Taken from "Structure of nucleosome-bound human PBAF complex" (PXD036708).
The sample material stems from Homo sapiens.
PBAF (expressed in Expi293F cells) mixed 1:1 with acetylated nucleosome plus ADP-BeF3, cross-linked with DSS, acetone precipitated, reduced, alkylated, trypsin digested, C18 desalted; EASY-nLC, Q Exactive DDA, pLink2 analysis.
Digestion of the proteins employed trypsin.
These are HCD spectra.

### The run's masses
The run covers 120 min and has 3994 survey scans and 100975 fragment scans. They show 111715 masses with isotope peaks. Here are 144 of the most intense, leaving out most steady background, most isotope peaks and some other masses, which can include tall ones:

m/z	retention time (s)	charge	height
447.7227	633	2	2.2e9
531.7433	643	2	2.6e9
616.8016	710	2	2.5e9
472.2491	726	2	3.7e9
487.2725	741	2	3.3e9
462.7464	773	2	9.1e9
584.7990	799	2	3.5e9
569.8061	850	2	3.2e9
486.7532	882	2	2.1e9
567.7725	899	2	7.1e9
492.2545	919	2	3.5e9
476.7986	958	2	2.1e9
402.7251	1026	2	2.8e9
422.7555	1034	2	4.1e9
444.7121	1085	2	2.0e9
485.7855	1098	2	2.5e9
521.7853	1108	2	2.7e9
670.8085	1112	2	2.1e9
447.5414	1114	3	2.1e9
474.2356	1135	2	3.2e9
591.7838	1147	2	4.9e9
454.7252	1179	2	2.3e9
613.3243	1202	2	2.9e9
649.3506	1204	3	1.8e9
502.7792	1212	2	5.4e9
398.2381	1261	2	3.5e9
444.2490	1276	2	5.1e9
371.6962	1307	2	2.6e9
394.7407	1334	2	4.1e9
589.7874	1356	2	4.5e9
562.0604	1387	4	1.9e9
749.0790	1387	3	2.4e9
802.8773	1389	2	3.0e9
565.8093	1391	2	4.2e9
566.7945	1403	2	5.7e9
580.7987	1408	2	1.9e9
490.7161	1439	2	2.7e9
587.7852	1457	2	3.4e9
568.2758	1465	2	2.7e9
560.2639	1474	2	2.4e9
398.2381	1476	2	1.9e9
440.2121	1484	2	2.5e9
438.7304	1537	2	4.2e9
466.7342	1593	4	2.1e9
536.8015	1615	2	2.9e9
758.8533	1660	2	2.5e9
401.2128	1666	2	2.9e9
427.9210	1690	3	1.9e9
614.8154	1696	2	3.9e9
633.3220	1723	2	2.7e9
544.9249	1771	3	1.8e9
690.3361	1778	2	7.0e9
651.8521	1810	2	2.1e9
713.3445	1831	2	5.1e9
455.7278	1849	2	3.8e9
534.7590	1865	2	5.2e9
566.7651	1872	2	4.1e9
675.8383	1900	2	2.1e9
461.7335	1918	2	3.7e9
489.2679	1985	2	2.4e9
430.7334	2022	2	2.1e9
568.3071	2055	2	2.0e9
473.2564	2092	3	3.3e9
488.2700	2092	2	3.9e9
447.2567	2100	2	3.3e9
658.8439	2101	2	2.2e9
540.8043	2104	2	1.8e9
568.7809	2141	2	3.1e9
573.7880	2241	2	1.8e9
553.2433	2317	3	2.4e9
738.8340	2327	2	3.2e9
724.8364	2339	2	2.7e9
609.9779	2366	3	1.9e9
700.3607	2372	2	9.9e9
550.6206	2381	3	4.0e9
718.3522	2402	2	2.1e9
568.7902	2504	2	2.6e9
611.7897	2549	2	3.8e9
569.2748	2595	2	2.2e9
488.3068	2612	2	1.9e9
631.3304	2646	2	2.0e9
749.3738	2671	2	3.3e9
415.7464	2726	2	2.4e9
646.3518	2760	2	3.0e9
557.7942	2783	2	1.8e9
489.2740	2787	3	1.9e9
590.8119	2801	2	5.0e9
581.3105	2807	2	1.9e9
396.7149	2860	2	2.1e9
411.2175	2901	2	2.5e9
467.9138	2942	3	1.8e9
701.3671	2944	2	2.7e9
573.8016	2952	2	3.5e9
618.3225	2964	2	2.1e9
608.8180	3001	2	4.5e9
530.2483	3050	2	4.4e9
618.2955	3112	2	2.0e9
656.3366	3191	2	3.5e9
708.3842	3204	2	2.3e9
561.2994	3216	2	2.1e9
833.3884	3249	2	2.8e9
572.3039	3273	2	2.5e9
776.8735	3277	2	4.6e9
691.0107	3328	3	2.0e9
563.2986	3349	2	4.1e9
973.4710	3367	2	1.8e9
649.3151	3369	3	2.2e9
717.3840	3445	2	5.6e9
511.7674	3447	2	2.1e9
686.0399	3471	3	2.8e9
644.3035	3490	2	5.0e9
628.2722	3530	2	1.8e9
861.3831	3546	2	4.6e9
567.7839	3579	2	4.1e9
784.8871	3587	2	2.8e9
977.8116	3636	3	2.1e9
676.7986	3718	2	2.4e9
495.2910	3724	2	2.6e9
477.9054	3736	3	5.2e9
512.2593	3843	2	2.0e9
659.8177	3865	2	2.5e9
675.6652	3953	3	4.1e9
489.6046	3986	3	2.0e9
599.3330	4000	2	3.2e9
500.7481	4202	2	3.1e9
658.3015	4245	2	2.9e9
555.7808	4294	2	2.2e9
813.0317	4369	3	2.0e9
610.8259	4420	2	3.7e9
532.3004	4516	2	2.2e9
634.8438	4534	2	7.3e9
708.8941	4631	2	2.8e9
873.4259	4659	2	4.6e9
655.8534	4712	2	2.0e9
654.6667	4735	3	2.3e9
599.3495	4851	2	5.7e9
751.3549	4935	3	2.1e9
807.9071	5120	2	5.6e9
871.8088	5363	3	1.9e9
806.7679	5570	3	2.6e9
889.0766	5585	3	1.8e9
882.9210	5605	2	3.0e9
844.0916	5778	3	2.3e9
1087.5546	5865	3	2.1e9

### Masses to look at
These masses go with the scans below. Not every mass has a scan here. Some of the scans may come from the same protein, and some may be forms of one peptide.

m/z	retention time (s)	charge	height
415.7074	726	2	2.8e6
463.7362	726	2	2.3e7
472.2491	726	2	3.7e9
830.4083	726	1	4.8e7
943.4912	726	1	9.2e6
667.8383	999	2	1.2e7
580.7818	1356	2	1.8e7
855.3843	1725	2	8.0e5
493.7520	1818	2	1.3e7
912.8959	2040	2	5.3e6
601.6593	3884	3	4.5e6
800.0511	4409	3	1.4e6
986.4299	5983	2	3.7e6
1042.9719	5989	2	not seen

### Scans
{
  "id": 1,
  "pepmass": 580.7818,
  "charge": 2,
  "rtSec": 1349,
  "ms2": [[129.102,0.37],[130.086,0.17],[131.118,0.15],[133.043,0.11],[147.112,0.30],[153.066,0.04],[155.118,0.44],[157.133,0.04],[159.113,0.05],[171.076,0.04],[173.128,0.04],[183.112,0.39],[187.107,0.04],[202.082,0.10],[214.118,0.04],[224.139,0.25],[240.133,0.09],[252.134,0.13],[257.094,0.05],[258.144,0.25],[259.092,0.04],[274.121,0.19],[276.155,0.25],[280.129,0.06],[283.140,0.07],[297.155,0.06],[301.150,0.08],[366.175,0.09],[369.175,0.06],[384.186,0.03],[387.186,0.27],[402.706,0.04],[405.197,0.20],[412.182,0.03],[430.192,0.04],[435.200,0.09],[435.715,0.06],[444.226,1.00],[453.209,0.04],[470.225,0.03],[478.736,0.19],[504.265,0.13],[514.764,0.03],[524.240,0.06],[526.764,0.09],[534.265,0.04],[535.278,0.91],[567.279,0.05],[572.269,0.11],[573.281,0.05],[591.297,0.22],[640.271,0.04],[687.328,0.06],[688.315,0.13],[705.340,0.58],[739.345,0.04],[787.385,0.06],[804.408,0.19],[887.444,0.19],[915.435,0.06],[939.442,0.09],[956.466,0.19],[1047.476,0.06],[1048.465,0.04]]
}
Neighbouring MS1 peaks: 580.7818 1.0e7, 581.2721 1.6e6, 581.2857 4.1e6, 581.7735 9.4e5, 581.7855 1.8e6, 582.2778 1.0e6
Putative IDs: {"LC[Carbamidomethyl]T[Dehydrated]VNSVEEK": "highly likely, 90%"}
Explained peaks:
| m/z | ion |
|---|---|
| 147.112 | y1 |
| 276.155 | y2 |
| 405.197 | y3 |
| 504.265 | y4 |
| 591.297 | y5 |
| 705.340 | y6 |
| 804.408 | y7 |
| 402.706 | y7²⁺ |
| 887.444 | y8 |
| 444.226 | y8²⁺ |
| 1047.476 | y9 |
| 524.240 | y9²⁺ |
| 274.121 | b2 |
| 129.102 | y1-H2O |
| 130.086 | y1-NH3 |
| 258.144 | y2-H2O |
| 387.186 | y3-H2O |
| 573.281 | y5-H2O |
| 687.328 | y6-H2O |
| 688.315 | y6-NH3 |
| 787.385 | y7-NH3 |
| 435.715 | y8-NH3²⁺ |
| 640.271 | b6-NH3 |
| 739.345 | b7-NH3 |
| 572.269 | prec-NH3²⁺ |
| 155.118 | T[Dehydrated]V-CO internal |
| 159.113 | SV-CO internal |
| 183.112 | T[Dehydrated]V internal |
| 187.107 | SV internal |
| 202.082 | NS internal |
| 214.118 | VN internal |
| 259.092 | EE internal |
| 283.140 | VNS-H2O internal |
| 297.155 | T[Dehydrated]VN internal |
| 301.150 | VNS internal |
| 384.186 | T[Dehydrated]VNS internal |
| 430.192 | NSVE internal |
| 133.043 | immonium C(cam) |

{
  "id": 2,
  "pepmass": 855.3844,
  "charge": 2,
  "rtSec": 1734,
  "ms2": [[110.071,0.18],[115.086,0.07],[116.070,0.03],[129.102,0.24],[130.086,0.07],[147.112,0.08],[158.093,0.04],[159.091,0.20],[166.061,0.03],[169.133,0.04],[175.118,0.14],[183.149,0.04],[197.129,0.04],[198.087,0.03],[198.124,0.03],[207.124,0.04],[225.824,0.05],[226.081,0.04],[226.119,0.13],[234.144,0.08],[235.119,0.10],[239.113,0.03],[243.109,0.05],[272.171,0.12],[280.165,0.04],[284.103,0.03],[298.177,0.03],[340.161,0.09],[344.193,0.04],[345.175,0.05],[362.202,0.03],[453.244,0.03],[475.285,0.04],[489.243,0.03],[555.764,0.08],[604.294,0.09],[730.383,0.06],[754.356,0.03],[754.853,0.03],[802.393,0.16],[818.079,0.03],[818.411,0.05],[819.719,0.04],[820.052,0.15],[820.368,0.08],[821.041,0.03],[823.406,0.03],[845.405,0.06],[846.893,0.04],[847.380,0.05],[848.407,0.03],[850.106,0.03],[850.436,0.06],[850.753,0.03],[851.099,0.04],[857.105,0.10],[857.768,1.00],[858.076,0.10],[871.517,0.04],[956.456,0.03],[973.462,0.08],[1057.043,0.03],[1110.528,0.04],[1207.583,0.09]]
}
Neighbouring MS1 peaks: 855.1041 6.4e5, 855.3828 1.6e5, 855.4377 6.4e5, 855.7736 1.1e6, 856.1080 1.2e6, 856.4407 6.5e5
Putative IDs: {"SDWNPHQDLQAQDR": "almost certain, 99%"}
Explained peaks:
| m/z | ion |
|---|---|
| 175.118 | y1 |
| 489.243 | y4 |
| 730.383 | y6 |
| 845.405 | y7 |
| 973.462 | y8 |
| 1110.528 | y9 |
| 555.764 | y9²⁺ |
| 1207.583 | y10 |
| 604.294 | y10²⁺ |
| 754.356 | y12²⁺ |
| 158.093 | y1-NH3 |
| 956.456 | y8-NH3 |
| 110.071 | immonium H |
| 159.091 | immonium W |
| 754.853 | y12²⁺ isotope |

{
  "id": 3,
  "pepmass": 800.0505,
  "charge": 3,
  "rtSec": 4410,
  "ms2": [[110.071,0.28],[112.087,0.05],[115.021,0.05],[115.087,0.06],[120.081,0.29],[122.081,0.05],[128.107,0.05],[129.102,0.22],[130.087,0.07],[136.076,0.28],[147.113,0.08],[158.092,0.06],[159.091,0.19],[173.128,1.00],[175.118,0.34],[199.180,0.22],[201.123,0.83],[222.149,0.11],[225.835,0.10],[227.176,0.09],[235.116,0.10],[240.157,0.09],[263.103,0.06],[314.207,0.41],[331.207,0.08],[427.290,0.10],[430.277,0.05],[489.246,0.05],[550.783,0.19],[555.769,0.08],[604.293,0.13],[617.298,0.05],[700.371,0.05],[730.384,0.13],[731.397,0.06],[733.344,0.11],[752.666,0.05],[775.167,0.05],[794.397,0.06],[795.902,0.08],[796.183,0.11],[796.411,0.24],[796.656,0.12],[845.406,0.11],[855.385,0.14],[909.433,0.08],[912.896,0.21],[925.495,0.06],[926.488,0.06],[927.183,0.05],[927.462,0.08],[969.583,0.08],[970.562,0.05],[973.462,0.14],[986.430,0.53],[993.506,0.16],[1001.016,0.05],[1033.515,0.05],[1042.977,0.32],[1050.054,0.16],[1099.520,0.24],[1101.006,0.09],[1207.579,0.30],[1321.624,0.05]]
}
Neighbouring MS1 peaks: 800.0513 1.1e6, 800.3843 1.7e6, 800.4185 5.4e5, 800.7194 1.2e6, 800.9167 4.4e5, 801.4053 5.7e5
Against scan 2, the neutral mass is about 688.38 Da heavier. Recurring here: scan 2's y1, y4, y6, y7, y8, y9²⁺, y10 and y10²⁺.
Putative IDs: {"TVIIFDSDWNPHQDLQAQDR": "almost certain, 99%"}
Explained peaks:
| m/z | ion |
|---|---|
| 175.118 | y1 |
| 489.246 | y4 |
| 617.298 | y5 |
| 730.384 | y6 |
| 845.406 | y7 |
| 973.462 | y8 |
| 555.769 | y9²⁺ |
| 1207.579 | y10 |
| 604.293 | y10²⁺ |
| 1321.624 | y11 |
| 855.385 | y14²⁺ |
| 912.896 | y15²⁺ |
| 986.430 | y16²⁺ |
| 1042.977 | y17²⁺ |
| 1099.520 | y18²⁺ |
| 733.344 | y18³⁺ |
| 201.123 | b2 |
| 314.207 | b3 |
| 427.290 | b4 |
| 158.092 | y1-NH3 |
| 173.128 | a2 |
| 199.180 | II-CO internal |
| 227.176 | II internal |
| 263.103 | FD internal |
| 110.071 | immonium H |
| 112.087 | immonium R-NH3 |
| 120.081 | immonium F |
| 159.091 | immonium W |

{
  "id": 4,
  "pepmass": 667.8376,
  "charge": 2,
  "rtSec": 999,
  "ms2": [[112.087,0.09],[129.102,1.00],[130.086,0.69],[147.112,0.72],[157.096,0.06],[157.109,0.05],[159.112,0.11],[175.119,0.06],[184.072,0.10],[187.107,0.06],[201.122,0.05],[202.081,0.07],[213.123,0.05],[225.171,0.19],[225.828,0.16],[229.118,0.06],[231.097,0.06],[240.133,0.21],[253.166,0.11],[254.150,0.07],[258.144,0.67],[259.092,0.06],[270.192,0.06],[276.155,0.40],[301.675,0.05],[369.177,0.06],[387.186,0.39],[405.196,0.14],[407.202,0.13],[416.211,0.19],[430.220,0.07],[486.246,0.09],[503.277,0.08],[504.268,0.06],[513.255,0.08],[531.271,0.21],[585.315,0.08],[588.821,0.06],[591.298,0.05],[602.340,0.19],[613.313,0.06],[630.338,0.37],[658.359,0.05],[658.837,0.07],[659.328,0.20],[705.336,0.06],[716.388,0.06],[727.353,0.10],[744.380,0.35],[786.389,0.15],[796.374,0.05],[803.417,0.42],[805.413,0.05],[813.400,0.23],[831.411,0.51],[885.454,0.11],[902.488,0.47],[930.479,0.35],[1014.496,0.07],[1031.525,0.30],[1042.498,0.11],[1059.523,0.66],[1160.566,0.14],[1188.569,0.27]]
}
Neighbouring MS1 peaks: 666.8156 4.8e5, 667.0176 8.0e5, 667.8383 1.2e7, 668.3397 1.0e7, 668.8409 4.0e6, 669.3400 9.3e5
Relative to scan 1, the neutral mass is about 174.11 Da heavier. Recurring here: scan 1's y1, y2, y3, y4, y5 and y6.
Putative IDs: {"RLC[Carbamidomethyl]TVNSVEEK": "almost certain, 99%"}
Explained peaks:
| m/z | ion |
|---|---|
| 147.112 | y1 |
| 276.155 | y2 |
| 405.196 | y3 |
| 504.268 | y4 |
| 591.298 | y5 |
| 705.336 | y6 |
| 270.192 | b2 |
| 430.220 | b3 |
| 531.271 | b4 |
| 630.338 | b5 |
| 744.380 | b6 |
| 831.411 | b7 |
| 416.211 | b7²⁺ |
| 930.479 | b8 |
| 1059.523 | b9 |
| 1188.569 | b10 |
| 129.102 | y1-H2O |
| 130.086 | y1-NH3 |
| 258.144 | y2-H2O |
| 387.186 | y3-H2O |
| 1160.566 | y10-H2O |
| 253.166 | b2-NH3 |
| 513.255 | b4-H2O |
| 613.313 | b5-NH3 |
| 727.353 | b6-NH3 |
| 813.400 | b7-H2O |
| 407.202 | b7-H2O²⁺ |
| 1042.498 | b9-NH3 |
| 503.277 | a4 |
| 602.340 | a5 |
| 716.388 | a6 |
| 803.417 | a7 |
| 902.488 | a8 |
| 1031.525 | a9 |
| 658.837 | prec-H2O²⁺ |
| 659.328 | prec-NH3²⁺ |
| 159.112 | SV-CO internal |
| 184.072 | NS-H2O internal |
| 187.107 | SV internal |
| 201.122 | TV internal |
| 202.081 | NS internal |
| 229.118 | VE internal |
| 231.097 | EE-CO internal |
| 259.092 | EE internal |
| 112.087 | immonium R-NH3 |

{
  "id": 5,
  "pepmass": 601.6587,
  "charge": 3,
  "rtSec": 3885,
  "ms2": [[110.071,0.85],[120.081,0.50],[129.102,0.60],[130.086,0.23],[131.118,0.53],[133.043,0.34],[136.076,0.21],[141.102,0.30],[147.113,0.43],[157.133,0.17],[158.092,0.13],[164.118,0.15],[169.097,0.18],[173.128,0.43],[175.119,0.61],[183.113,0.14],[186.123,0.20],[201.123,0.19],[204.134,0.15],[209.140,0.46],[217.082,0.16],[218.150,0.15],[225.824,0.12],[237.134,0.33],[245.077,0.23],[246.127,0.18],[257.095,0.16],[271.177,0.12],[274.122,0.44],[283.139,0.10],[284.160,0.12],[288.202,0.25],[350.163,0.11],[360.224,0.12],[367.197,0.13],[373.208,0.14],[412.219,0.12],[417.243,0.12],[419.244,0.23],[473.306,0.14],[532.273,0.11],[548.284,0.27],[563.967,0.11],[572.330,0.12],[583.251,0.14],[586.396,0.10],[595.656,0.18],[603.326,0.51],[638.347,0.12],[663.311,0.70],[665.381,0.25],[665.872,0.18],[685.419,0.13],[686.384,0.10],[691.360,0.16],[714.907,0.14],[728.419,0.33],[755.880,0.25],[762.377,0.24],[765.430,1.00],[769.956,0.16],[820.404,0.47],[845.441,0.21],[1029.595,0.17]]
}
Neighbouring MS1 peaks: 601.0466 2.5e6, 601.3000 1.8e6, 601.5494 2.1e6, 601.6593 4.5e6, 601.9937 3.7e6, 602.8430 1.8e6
Relative to scan 1, the neutral mass is about 642.41 Da heavier. Recurring here: that scan's b2 and y1. Shifted by that mass, divided by the ion's charge: that scan's y8²⁺ to 765.430 (y14²⁺ here), y9²⁺ to 845.441 (y15²⁺ here).
Putative IDs: {"LC[Carbamidomethyl]TVNSVEEK[Carbamidomethyl]ILAAAK": "about even, 55%", "LC[Carbamidomethyl]TVNSVEE[Carbamidomethyl]KILAAAK": "less likely, 10%", "LC[Carbamidomethyl]TVNSVE[Carbamidomethyl]EKILAAAK": "less likely, 10%"}
Explained peaks, assuming the first:
| m/z | ion |
|---|---|
| 147.113 | y1 |
| 218.150 | y2 |
| 360.224 | y4 |
| 473.306 | y5 |
| 586.396 | y6 |
| 1029.595 | y9 |
| 714.907 | y13²⁺ |
| 765.430 | y14²⁺ |
| 845.441 | y15²⁺ |
| 563.967 | y15³⁺ |
| 274.122 | b2 |
| 129.102 | y1-H2O |
| 130.086 | y1-NH3 |
| 201.123 | y2-NH3 |
| 271.177 | y3-H2O |
| 246.127 | a2 |
| 595.656 | prec-H2O³⁺ |
| 133.043 | immonium C(cam) |

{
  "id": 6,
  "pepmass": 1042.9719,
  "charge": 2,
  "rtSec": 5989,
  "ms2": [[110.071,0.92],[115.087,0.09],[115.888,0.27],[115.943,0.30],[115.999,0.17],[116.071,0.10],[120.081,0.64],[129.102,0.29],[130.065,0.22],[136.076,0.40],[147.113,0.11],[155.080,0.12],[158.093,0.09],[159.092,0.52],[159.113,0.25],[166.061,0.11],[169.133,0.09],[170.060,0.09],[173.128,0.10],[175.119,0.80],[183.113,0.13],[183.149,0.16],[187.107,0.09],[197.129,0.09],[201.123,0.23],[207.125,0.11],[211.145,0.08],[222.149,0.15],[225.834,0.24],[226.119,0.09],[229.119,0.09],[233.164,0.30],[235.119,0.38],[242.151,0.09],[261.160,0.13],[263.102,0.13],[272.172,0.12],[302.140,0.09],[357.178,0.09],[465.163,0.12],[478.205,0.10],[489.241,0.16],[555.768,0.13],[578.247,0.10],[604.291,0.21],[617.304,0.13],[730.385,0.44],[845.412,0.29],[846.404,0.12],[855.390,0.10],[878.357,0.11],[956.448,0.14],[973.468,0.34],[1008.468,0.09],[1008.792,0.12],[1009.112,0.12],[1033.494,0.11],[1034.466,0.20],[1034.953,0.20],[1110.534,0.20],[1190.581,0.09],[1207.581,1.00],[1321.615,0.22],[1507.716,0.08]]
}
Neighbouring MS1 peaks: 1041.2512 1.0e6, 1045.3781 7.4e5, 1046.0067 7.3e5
Compared with scan 3, the neutral mass is about 313.20 Da lighter. Shared peaks include scan 3's y6, y7, y8, y9²⁺, y10, y10²⁺, y11 and y14²⁺.
Putative IDs: {"IFDSDWNPHQDLQAQDR": "almost certain, 99%"}
Explained peaks:
| m/z | ion |
|---|---|
| 175.119 | y1 |
| 489.241 | y4 |
| 617.304 | y5 |
| 730.385 | y6 |
| 845.412 | y7 |
| 973.468 | y8 |
| 1110.534 | y9 |
| 555.768 | y9²⁺ |
| 1207.581 | y10 |
| 604.291 | y10²⁺ |
| 1321.615 | y11 |
| 1507.716 | y12 |
| 855.390 | y14²⁺ |
| 261.160 | b2 |
| 578.247 | b5 |
| 878.357 | b7 |
| 158.093 | y1-NH3 |
| 956.448 | y8-NH3 |
| 233.164 | a2 |
| 1034.466 | prec-NH3²⁺ |
| 201.123 | DL-CO internal |
| 207.125 | PH-CO internal |
| 229.119 | DL internal |
| 235.119 | PH internal |
| 242.151 | LQ internal |
| 263.102 | FD internal |
| 357.178 | QDL internal |
| 465.163 | FDSD internal |
| 478.205 | PHQD internal |
| 110.071 | immonium H |
| 120.081 | immonium F |
| 159.092 | immonium W |

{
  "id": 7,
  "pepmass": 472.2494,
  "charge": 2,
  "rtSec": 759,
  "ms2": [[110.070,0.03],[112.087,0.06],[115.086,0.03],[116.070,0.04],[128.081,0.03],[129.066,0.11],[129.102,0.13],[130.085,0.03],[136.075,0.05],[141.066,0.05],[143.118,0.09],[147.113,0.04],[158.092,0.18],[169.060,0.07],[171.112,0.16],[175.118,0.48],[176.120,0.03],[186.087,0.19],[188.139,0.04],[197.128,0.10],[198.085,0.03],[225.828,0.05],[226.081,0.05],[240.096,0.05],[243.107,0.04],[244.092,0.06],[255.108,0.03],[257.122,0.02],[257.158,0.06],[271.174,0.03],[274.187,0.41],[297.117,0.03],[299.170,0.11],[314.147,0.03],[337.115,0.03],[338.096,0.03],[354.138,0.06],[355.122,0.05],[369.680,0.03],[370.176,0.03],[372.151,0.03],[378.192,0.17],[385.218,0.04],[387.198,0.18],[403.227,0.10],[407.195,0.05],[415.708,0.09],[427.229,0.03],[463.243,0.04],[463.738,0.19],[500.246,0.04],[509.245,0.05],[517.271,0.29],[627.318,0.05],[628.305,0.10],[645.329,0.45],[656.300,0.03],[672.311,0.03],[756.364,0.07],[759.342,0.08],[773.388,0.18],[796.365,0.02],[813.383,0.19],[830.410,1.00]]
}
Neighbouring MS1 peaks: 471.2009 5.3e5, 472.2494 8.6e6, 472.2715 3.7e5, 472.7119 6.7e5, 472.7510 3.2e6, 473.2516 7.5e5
Putative IDs: {"IGQQNEVR": "almost certain, 99%"}
Explained peaks:
| m/z | ion |
|---|---|
| 175.118 | y1 |
| 274.187 | y2 |
| 403.227 | y3 |
| 517.271 | y4 |
| 645.329 | y5 |
| 773.388 | y6 |
| 387.198 | y6²⁺ |
| 830.410 | y7 |
| 415.708 | y7²⁺ |
| 171.112 | b2 |
| 299.170 | b3 |
| 427.229 | b4 |
| 158.092 | y1-NH3 |
| 257.158 | y2-NH3 |
| 385.218 | y3-H2O |
| 500.246 | y4-NH3 |
| 627.318 | y5-H2O |
| 628.305 | y5-NH3 |
| 756.364 | y6-NH3 |
| 378.192 | y6-H2O²⁺ |
| 813.383 | y7-NH3 |
| 407.195 | y7-NH3²⁺ |
| 143.118 | a2 |
| 271.174 | a3 |
| 463.243 | prec-H2O²⁺ |
| 463.738 | prec-NH3²⁺ |
| 186.087 | GQ internal |
| 226.081 | NE-H2O internal |
| 243.107 | QN internal |
| 244.092 | NE internal |
| 257.122 | QQ internal |
| 314.147 | GQQ internal |
| 354.138 | QNE-H2O internal |
| 372.151 | QNE internal |
| 112.087 | immonium R-NH3 |
| 176.120 | y1 isotope |

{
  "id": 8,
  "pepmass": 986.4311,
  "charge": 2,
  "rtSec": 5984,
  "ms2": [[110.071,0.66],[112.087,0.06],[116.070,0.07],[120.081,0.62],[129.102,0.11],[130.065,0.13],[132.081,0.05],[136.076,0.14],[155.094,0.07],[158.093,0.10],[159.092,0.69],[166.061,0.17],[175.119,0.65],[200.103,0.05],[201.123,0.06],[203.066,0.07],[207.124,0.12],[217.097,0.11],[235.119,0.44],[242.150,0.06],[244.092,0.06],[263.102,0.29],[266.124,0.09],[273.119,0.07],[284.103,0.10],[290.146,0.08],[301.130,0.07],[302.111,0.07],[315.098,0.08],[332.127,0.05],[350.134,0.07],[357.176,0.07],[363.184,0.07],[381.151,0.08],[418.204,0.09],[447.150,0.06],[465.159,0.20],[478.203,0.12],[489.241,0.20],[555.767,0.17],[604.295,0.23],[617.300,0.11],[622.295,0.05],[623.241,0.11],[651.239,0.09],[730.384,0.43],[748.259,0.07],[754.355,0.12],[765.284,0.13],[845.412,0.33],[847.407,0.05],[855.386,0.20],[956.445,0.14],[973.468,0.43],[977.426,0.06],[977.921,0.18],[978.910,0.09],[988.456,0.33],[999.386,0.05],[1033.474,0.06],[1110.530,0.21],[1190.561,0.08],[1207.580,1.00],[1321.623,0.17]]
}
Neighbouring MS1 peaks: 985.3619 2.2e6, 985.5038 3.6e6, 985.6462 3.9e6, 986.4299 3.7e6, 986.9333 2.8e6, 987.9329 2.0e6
Compared with scan 6, this peptide measures about 113.08 Da lighter. Shared peaks include scan 6's y7, y8, y9, y9²⁺, y10, y10²⁺, y11 and y14²⁺. Moved by the same mass: scan 6's b5 to 465.159 (b4 here), b7 to 765.284 (b6 here).
Putative IDs: {"FDSDWNPHQDLQAQDR": "almost certain, 99%"}
Explained peaks:
| m/z | ion |
|---|---|
| 175.119 | y1 |
| 290.146 | y2 |
| 418.204 | y3 |
| 489.241 | y4 |
| 617.300 | y5 |
| 730.384 | y6 |
| 845.412 | y7 |
| 973.468 | y8 |
| 1110.530 | y9 |
| 555.767 | y9²⁺ |
| 1207.580 | y10 |
| 604.295 | y10²⁺ |
| 1321.623 | y11 |
| 754.355 | y12²⁺ |
| 855.386 | y14²⁺ |
| 263.102 | b2 |
| 350.134 | b3 |
| 465.159 | b4 |
| 651.239 | b5 |
| 765.284 | b6 |
| 999.386 | b8 |
| 158.093 | y1-NH3 |
| 273.119 | y2-NH3 |
| 956.445 | y8-NH3 |
| 1190.561 | y10-NH3 |
| 332.127 | b3-H2O |
| 447.150 | b4-H2O |
| 748.259 | b6-NH3 |
| 623.241 | a5 |
| 977.426 | prec-H2O²⁺ |
| 977.921 | prec-NH3²⁺ |
| 200.103 | QA internal |
| 203.066 | DS internal |
| 207.124 | PH-CO internal |
| 235.119 | PH internal |
| 242.150 | LQ internal |
| 244.092 | QD internal |
| 266.124 | HQ internal |
| 301.130 | WN internal |
| 302.111 | DW internal |
| 357.176 | QDL internal |
| 381.151 | HQD internal |
| 478.203 | PHQD internal |
| 110.071 | immonium H |
| 112.087 | immonium R-NH3 |
| 120.081 | immonium F |
| 159.092 | immonium W |

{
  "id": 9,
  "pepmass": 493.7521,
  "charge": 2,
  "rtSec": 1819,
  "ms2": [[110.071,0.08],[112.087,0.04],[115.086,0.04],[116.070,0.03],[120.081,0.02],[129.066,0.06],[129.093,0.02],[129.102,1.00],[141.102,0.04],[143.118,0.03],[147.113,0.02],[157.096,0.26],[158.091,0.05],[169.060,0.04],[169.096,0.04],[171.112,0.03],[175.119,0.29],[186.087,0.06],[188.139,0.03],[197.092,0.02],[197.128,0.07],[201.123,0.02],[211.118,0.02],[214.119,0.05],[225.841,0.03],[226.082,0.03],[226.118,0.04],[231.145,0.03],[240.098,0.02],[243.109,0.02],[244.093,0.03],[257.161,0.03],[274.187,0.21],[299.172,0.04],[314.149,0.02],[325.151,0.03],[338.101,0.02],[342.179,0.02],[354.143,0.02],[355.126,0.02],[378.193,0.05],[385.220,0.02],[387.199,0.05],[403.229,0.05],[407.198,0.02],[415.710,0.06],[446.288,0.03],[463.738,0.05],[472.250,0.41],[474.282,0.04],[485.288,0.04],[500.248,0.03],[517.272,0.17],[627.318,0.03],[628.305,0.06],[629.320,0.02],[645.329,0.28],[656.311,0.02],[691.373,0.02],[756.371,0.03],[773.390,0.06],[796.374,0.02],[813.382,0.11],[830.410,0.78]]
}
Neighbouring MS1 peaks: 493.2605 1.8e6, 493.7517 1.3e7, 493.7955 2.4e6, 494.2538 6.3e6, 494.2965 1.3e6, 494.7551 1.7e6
Compared with scan 7, the neutral mass is about 43.01 Da heavier. Recurring here: that scan's y2, y3, y4, y5, y6, y6²⁺, y7 and y7²⁺. Moved by the same mass: scan 7's b2 to 214.119, b3 to 342.179.
Putative IDs: {"[Carbamyl]-IGQQNEVR": "highly likely, 85%"}
Explained peaks:
| m/z | ion |
|---|---|
| 175.119 | y1 |
| 274.187 | y2 |
| 403.229 | y3 |
| 517.272 | y4 |
| 645.329 | y5 |
| 773.390 | y6 |
| 387.199 | y6²⁺ |
| 830.410 | y7 |
| 415.710 | y7²⁺ |
| 157.096 | b1 |
| 214.119 | b2 |
| 342.179 | b3 |
| 158.091 | y1-NH3 |
| 257.161 | y2-NH3 |
| 385.220 | y3-H2O |
| 500.248 | y4-NH3 |
| 627.318 | y5-H2O |
| 628.305 | y5-NH3 |
| 378.193 | y6-H2O²⁺ |
| 813.382 | y7-NH3 |
| 407.198 | y7-NH3²⁺ |
| 325.151 | b3-NH3 |
| 129.102 | a1 |
| 186.087 | GQ internal |
| 226.082 | NE-H2O internal |
| 243.109 | QN internal |
| 244.093 | NE internal |
| 112.087 | immonium R-NH3 |

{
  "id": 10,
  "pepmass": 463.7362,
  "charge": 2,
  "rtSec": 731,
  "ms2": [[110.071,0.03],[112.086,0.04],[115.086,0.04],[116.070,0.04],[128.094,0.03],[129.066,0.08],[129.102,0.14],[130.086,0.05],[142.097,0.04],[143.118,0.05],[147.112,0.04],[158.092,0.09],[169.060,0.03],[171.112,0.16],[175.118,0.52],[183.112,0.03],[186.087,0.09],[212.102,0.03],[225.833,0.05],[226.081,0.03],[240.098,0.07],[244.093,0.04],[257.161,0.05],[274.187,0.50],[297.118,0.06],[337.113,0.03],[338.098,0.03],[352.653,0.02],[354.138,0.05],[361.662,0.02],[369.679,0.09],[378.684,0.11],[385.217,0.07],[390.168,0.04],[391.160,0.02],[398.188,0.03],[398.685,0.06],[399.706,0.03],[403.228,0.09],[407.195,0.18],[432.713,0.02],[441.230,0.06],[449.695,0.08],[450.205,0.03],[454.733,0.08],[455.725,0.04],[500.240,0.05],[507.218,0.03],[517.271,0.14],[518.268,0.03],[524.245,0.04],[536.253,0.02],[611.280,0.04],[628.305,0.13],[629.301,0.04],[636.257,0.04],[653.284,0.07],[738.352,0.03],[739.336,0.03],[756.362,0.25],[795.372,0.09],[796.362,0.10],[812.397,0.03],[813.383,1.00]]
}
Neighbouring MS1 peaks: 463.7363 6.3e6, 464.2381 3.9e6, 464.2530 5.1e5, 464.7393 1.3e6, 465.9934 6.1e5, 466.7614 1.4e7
Compared with scan 7, this peptide measures about 17.03 Da lighter. The peaks in common include that scan's b2, y1, y2, y3 and y4. Shifted by that mass, divided by the ion's charge: scan 7's y5 to 628.305, y6 to 756.362, y6²⁺ to 378.684, y7 to 813.383, y7²⁺ to 407.195.
Putative IDs: {"IGQQ[Ammonia-loss]NEVR": "more likely than not, 70%"}
Explained peaks:
| m/z | ion |
|---|---|
| 175.118 | y1 |
| 274.187 | y2 |
| 403.228 | y3 |
| 517.271 | y4 |
| 628.305 | y5 |
| 756.362 | y6 |
| 378.684 | y6²⁺ |
| 813.383 | y7 |
| 407.195 | y7²⁺ |
| 171.112 | b2 |
| 524.245 | b5 |
| 653.284 | b6 |
| 158.092 | y1-NH3 |
| 257.161 | y2-NH3 |
| 385.217 | y3-H2O |
| 500.240 | y4-NH3 |
| 611.280 | y5-NH3 |
| 738.352 | y6-H2O |
| 739.336 | y6-NH3 |
| 369.679 | y6-H2O²⁺ |
| 795.372 | y7-H2O |
| 796.362 | y7-NH3 |
| 398.188 | y7-H2O²⁺ |
| 398.685 | y7-NH3²⁺ |
| 507.218 | b5-NH3 |
| 636.257 | b6-NH3 |
| 143.118 | a2 |
| 454.733 | prec-H2O²⁺ |
| 186.087 | GQ internal |
| 212.102 | QQ[Ammonia-loss]-CO internal |
| 226.081 | Q[Ammonia-loss]N internal |
| 240.098 | QQ[Ammonia-loss] internal |
| 244.093 | NE internal |
| 297.118 | GQQ[Ammonia-loss] internal |
| 354.138 | QQ[Ammonia-loss]N internal |
| 112.086 | immonium R-NH3 |

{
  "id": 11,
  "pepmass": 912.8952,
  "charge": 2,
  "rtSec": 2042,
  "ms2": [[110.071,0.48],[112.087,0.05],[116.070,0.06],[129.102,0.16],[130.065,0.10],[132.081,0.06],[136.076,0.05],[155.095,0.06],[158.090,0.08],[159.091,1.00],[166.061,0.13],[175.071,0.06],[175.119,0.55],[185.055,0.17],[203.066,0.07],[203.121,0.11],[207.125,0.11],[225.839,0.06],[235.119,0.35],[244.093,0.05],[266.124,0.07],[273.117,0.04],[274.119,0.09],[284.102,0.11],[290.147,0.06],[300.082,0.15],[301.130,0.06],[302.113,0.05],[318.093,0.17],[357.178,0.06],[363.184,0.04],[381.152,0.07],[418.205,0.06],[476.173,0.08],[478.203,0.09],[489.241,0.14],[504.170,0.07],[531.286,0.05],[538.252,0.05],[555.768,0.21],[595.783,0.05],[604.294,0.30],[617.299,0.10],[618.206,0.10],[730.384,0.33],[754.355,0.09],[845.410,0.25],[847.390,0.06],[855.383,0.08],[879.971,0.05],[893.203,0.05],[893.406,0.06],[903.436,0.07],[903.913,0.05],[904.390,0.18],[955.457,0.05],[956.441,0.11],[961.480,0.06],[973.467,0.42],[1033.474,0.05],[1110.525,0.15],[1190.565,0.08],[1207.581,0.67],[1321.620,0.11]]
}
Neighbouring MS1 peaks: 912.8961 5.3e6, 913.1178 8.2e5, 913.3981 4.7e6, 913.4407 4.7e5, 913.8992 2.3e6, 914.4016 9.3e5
Compared with scan 2, this peptide measures about 115.02 Da heavier. Shared peaks include that scan's y6, y7, y8, y9, y9²⁺, y10, y10²⁺ and y12²⁺.
Putative IDs: {"DSDWNPHQDLQAQDR": "almost certain, 99%"}
Explained peaks:
| m/z | ion |
|---|---|
| 175.119 | y1 |
| 290.147 | y2 |
| 418.205 | y3 |
| 489.241 | y4 |
| 617.299 | y5 |
| 730.384 | y6 |
| 845.410 | y7 |
| 973.467 | y8 |
| 1110.525 | y9 |
| 555.768 | y9²⁺ |
| 1207.581 | y10 |
| 604.294 | y10²⁺ |
| 1321.620 | y11 |
| 754.355 | y12²⁺ |
| 855.383 | y14²⁺ |
| 203.066 | b2 |
| 318.093 | b3 |
| 504.170 | b4 |
| 158.090 | y1-NH3 |
| 273.117 | y2-NH3 |
| 955.457 | y8-H2O |
| 956.441 | y8-NH3 |
| 595.783 | y10-NH3²⁺ |
| 185.055 | b2-H2O |
| 300.082 | b3-H2O |
| 175.071 | a2 |
| 904.390 | prec-NH3²⁺ |
| 207.125 | PH-CO internal |
| 235.119 | PH internal |
| 244.093 | QD internal |
| 266.124 | HQ internal |
| 274.119 | DW-CO internal |
| 301.130 | WN internal |
| 302.113 | DW internal |
| 357.178 | QDL internal |
| 381.152 | HQD internal |
| 478.203 | PHQD internal |
| 110.071 | immonium H |
| 112.087 | immonium R-NH3 |
| 159.091 | immonium W |

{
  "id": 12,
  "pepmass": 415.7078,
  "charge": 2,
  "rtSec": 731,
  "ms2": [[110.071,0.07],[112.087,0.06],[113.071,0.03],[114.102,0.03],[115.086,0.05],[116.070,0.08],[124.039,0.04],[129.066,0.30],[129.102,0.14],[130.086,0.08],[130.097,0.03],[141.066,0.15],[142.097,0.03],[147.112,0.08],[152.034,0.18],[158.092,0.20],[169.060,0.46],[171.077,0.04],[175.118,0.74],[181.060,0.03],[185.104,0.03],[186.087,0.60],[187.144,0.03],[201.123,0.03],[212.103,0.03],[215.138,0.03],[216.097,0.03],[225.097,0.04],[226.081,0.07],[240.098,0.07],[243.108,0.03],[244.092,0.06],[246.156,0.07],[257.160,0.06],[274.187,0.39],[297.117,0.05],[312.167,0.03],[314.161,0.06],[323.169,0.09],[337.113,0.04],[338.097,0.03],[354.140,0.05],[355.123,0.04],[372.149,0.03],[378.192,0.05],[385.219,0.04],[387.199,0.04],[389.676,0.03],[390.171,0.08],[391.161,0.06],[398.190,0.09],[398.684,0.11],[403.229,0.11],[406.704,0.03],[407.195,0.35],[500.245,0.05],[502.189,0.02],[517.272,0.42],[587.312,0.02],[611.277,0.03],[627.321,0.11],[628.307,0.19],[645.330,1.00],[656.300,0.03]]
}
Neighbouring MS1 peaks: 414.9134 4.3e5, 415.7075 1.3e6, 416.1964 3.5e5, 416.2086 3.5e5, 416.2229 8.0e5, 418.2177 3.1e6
Against scan 7, the neutral mass is about 113.08 Da lighter. The two peak together, so the shorter may have broken off the longer in the ion source. The peaks in common include scan 7's y1, y2, y3, y4, y5 and y6²⁺. Moved by the same mass: scan 7's b3 to 186.087 (b2 here).
Putative IDs: {"GQQNEVR": "almost certain, 99%"}
Explained peaks:
| m/z | ion |
|---|---|
| 175.118 | y1 |
| 274.187 | y2 |
| 403.229 | y3 |
| 517.272 | y4 |
| 645.330 | y5 |
| 323.169 | y5²⁺ |
| 387.199 | y6²⁺ |
| 186.087 | b2 |
| 656.300 | b6 |
| 257.160 | y2-NH3 |
| 385.219 | y3-H2O |
| 500.245 | y4-NH3 |
| 627.321 | y5-H2O |
| 628.307 | y5-NH3 |
| 314.161 | y5-H2O²⁺ |
| 378.192 | y6-H2O²⁺ |
| 169.060 | b2-NH3 |
| 297.117 | b3-NH3 |
| 158.092 | a2 |
| 406.704 | prec-H2O²⁺ |
| 407.195 | prec-NH3²⁺ |
| 216.097 | NE-CO internal |
| 226.081 | NE-H2O internal |
| 243.108 | QN internal |
| 244.092 | NE internal |
| 354.140 | QNE-H2O internal |
| 372.149 | QNE internal |
| 112.087 | immonium R-NH3 |

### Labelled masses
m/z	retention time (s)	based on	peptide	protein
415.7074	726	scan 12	GQQNEVR	SMARCA4 (or a close relative)
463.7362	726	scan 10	IGQQ[Ammonia-loss]NEVR (uncertain)	SMARCA4 (or a close relative), if the peptide is right
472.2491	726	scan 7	IGQQNEVR	SMARCA4 (or a close relative)
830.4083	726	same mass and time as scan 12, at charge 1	GQQNEVR	SMARCA4 (or a close relative)
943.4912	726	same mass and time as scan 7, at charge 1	IGQQNEVR	SMARCA4 (or a close relative)
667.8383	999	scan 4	RLC[Carbamidomethyl]TVNSVEEK	SMARCA4 (or a close relative)
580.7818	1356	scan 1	LC[Carbamidomethyl]T[Dehydrated]VNSVEEK	SMARCA4 (or a close relative)
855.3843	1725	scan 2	SDWNPHQDLQAQDR	SMARCA4 (or a close relative)
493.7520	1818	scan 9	[Carbamyl]-IGQQNEVR	SMARCA4 (or a close relative)
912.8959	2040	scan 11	DSDWNPHQDLQAQDR	SMARCA4 (or a close relative)
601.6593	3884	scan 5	LC[Carbamidomethyl]TVNSVEEK[Carbamidomethyl]ILAAAK (uncertain)	SMARCA4 (or a close relative), if the peptide is right
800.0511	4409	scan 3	TVIIFDSDWNPHQDLQAQDR	SMARCA4
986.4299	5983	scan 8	FDSDWNPHQDLQAQDR	SMARCA4 (or a close relative)
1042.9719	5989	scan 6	IFDSDWNPHQDLQAQDR	SMARCA4 (or a close relative)

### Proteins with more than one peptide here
- Scans 1, 2, 3, 4, 6, 7, 8, 9, 11 and 12: 9 peptides of SWI/SNF-related matrix-associated actin-dependent regulator of chromatin subfamily A member 4 (SMARCA4, P51532). These scans cover residues 1170-1189, 1193-1200 and 1203-1213 of its 1647 residues. 8 of the peptides could also come from a close relative. Scans 5 and 10 may belong here too.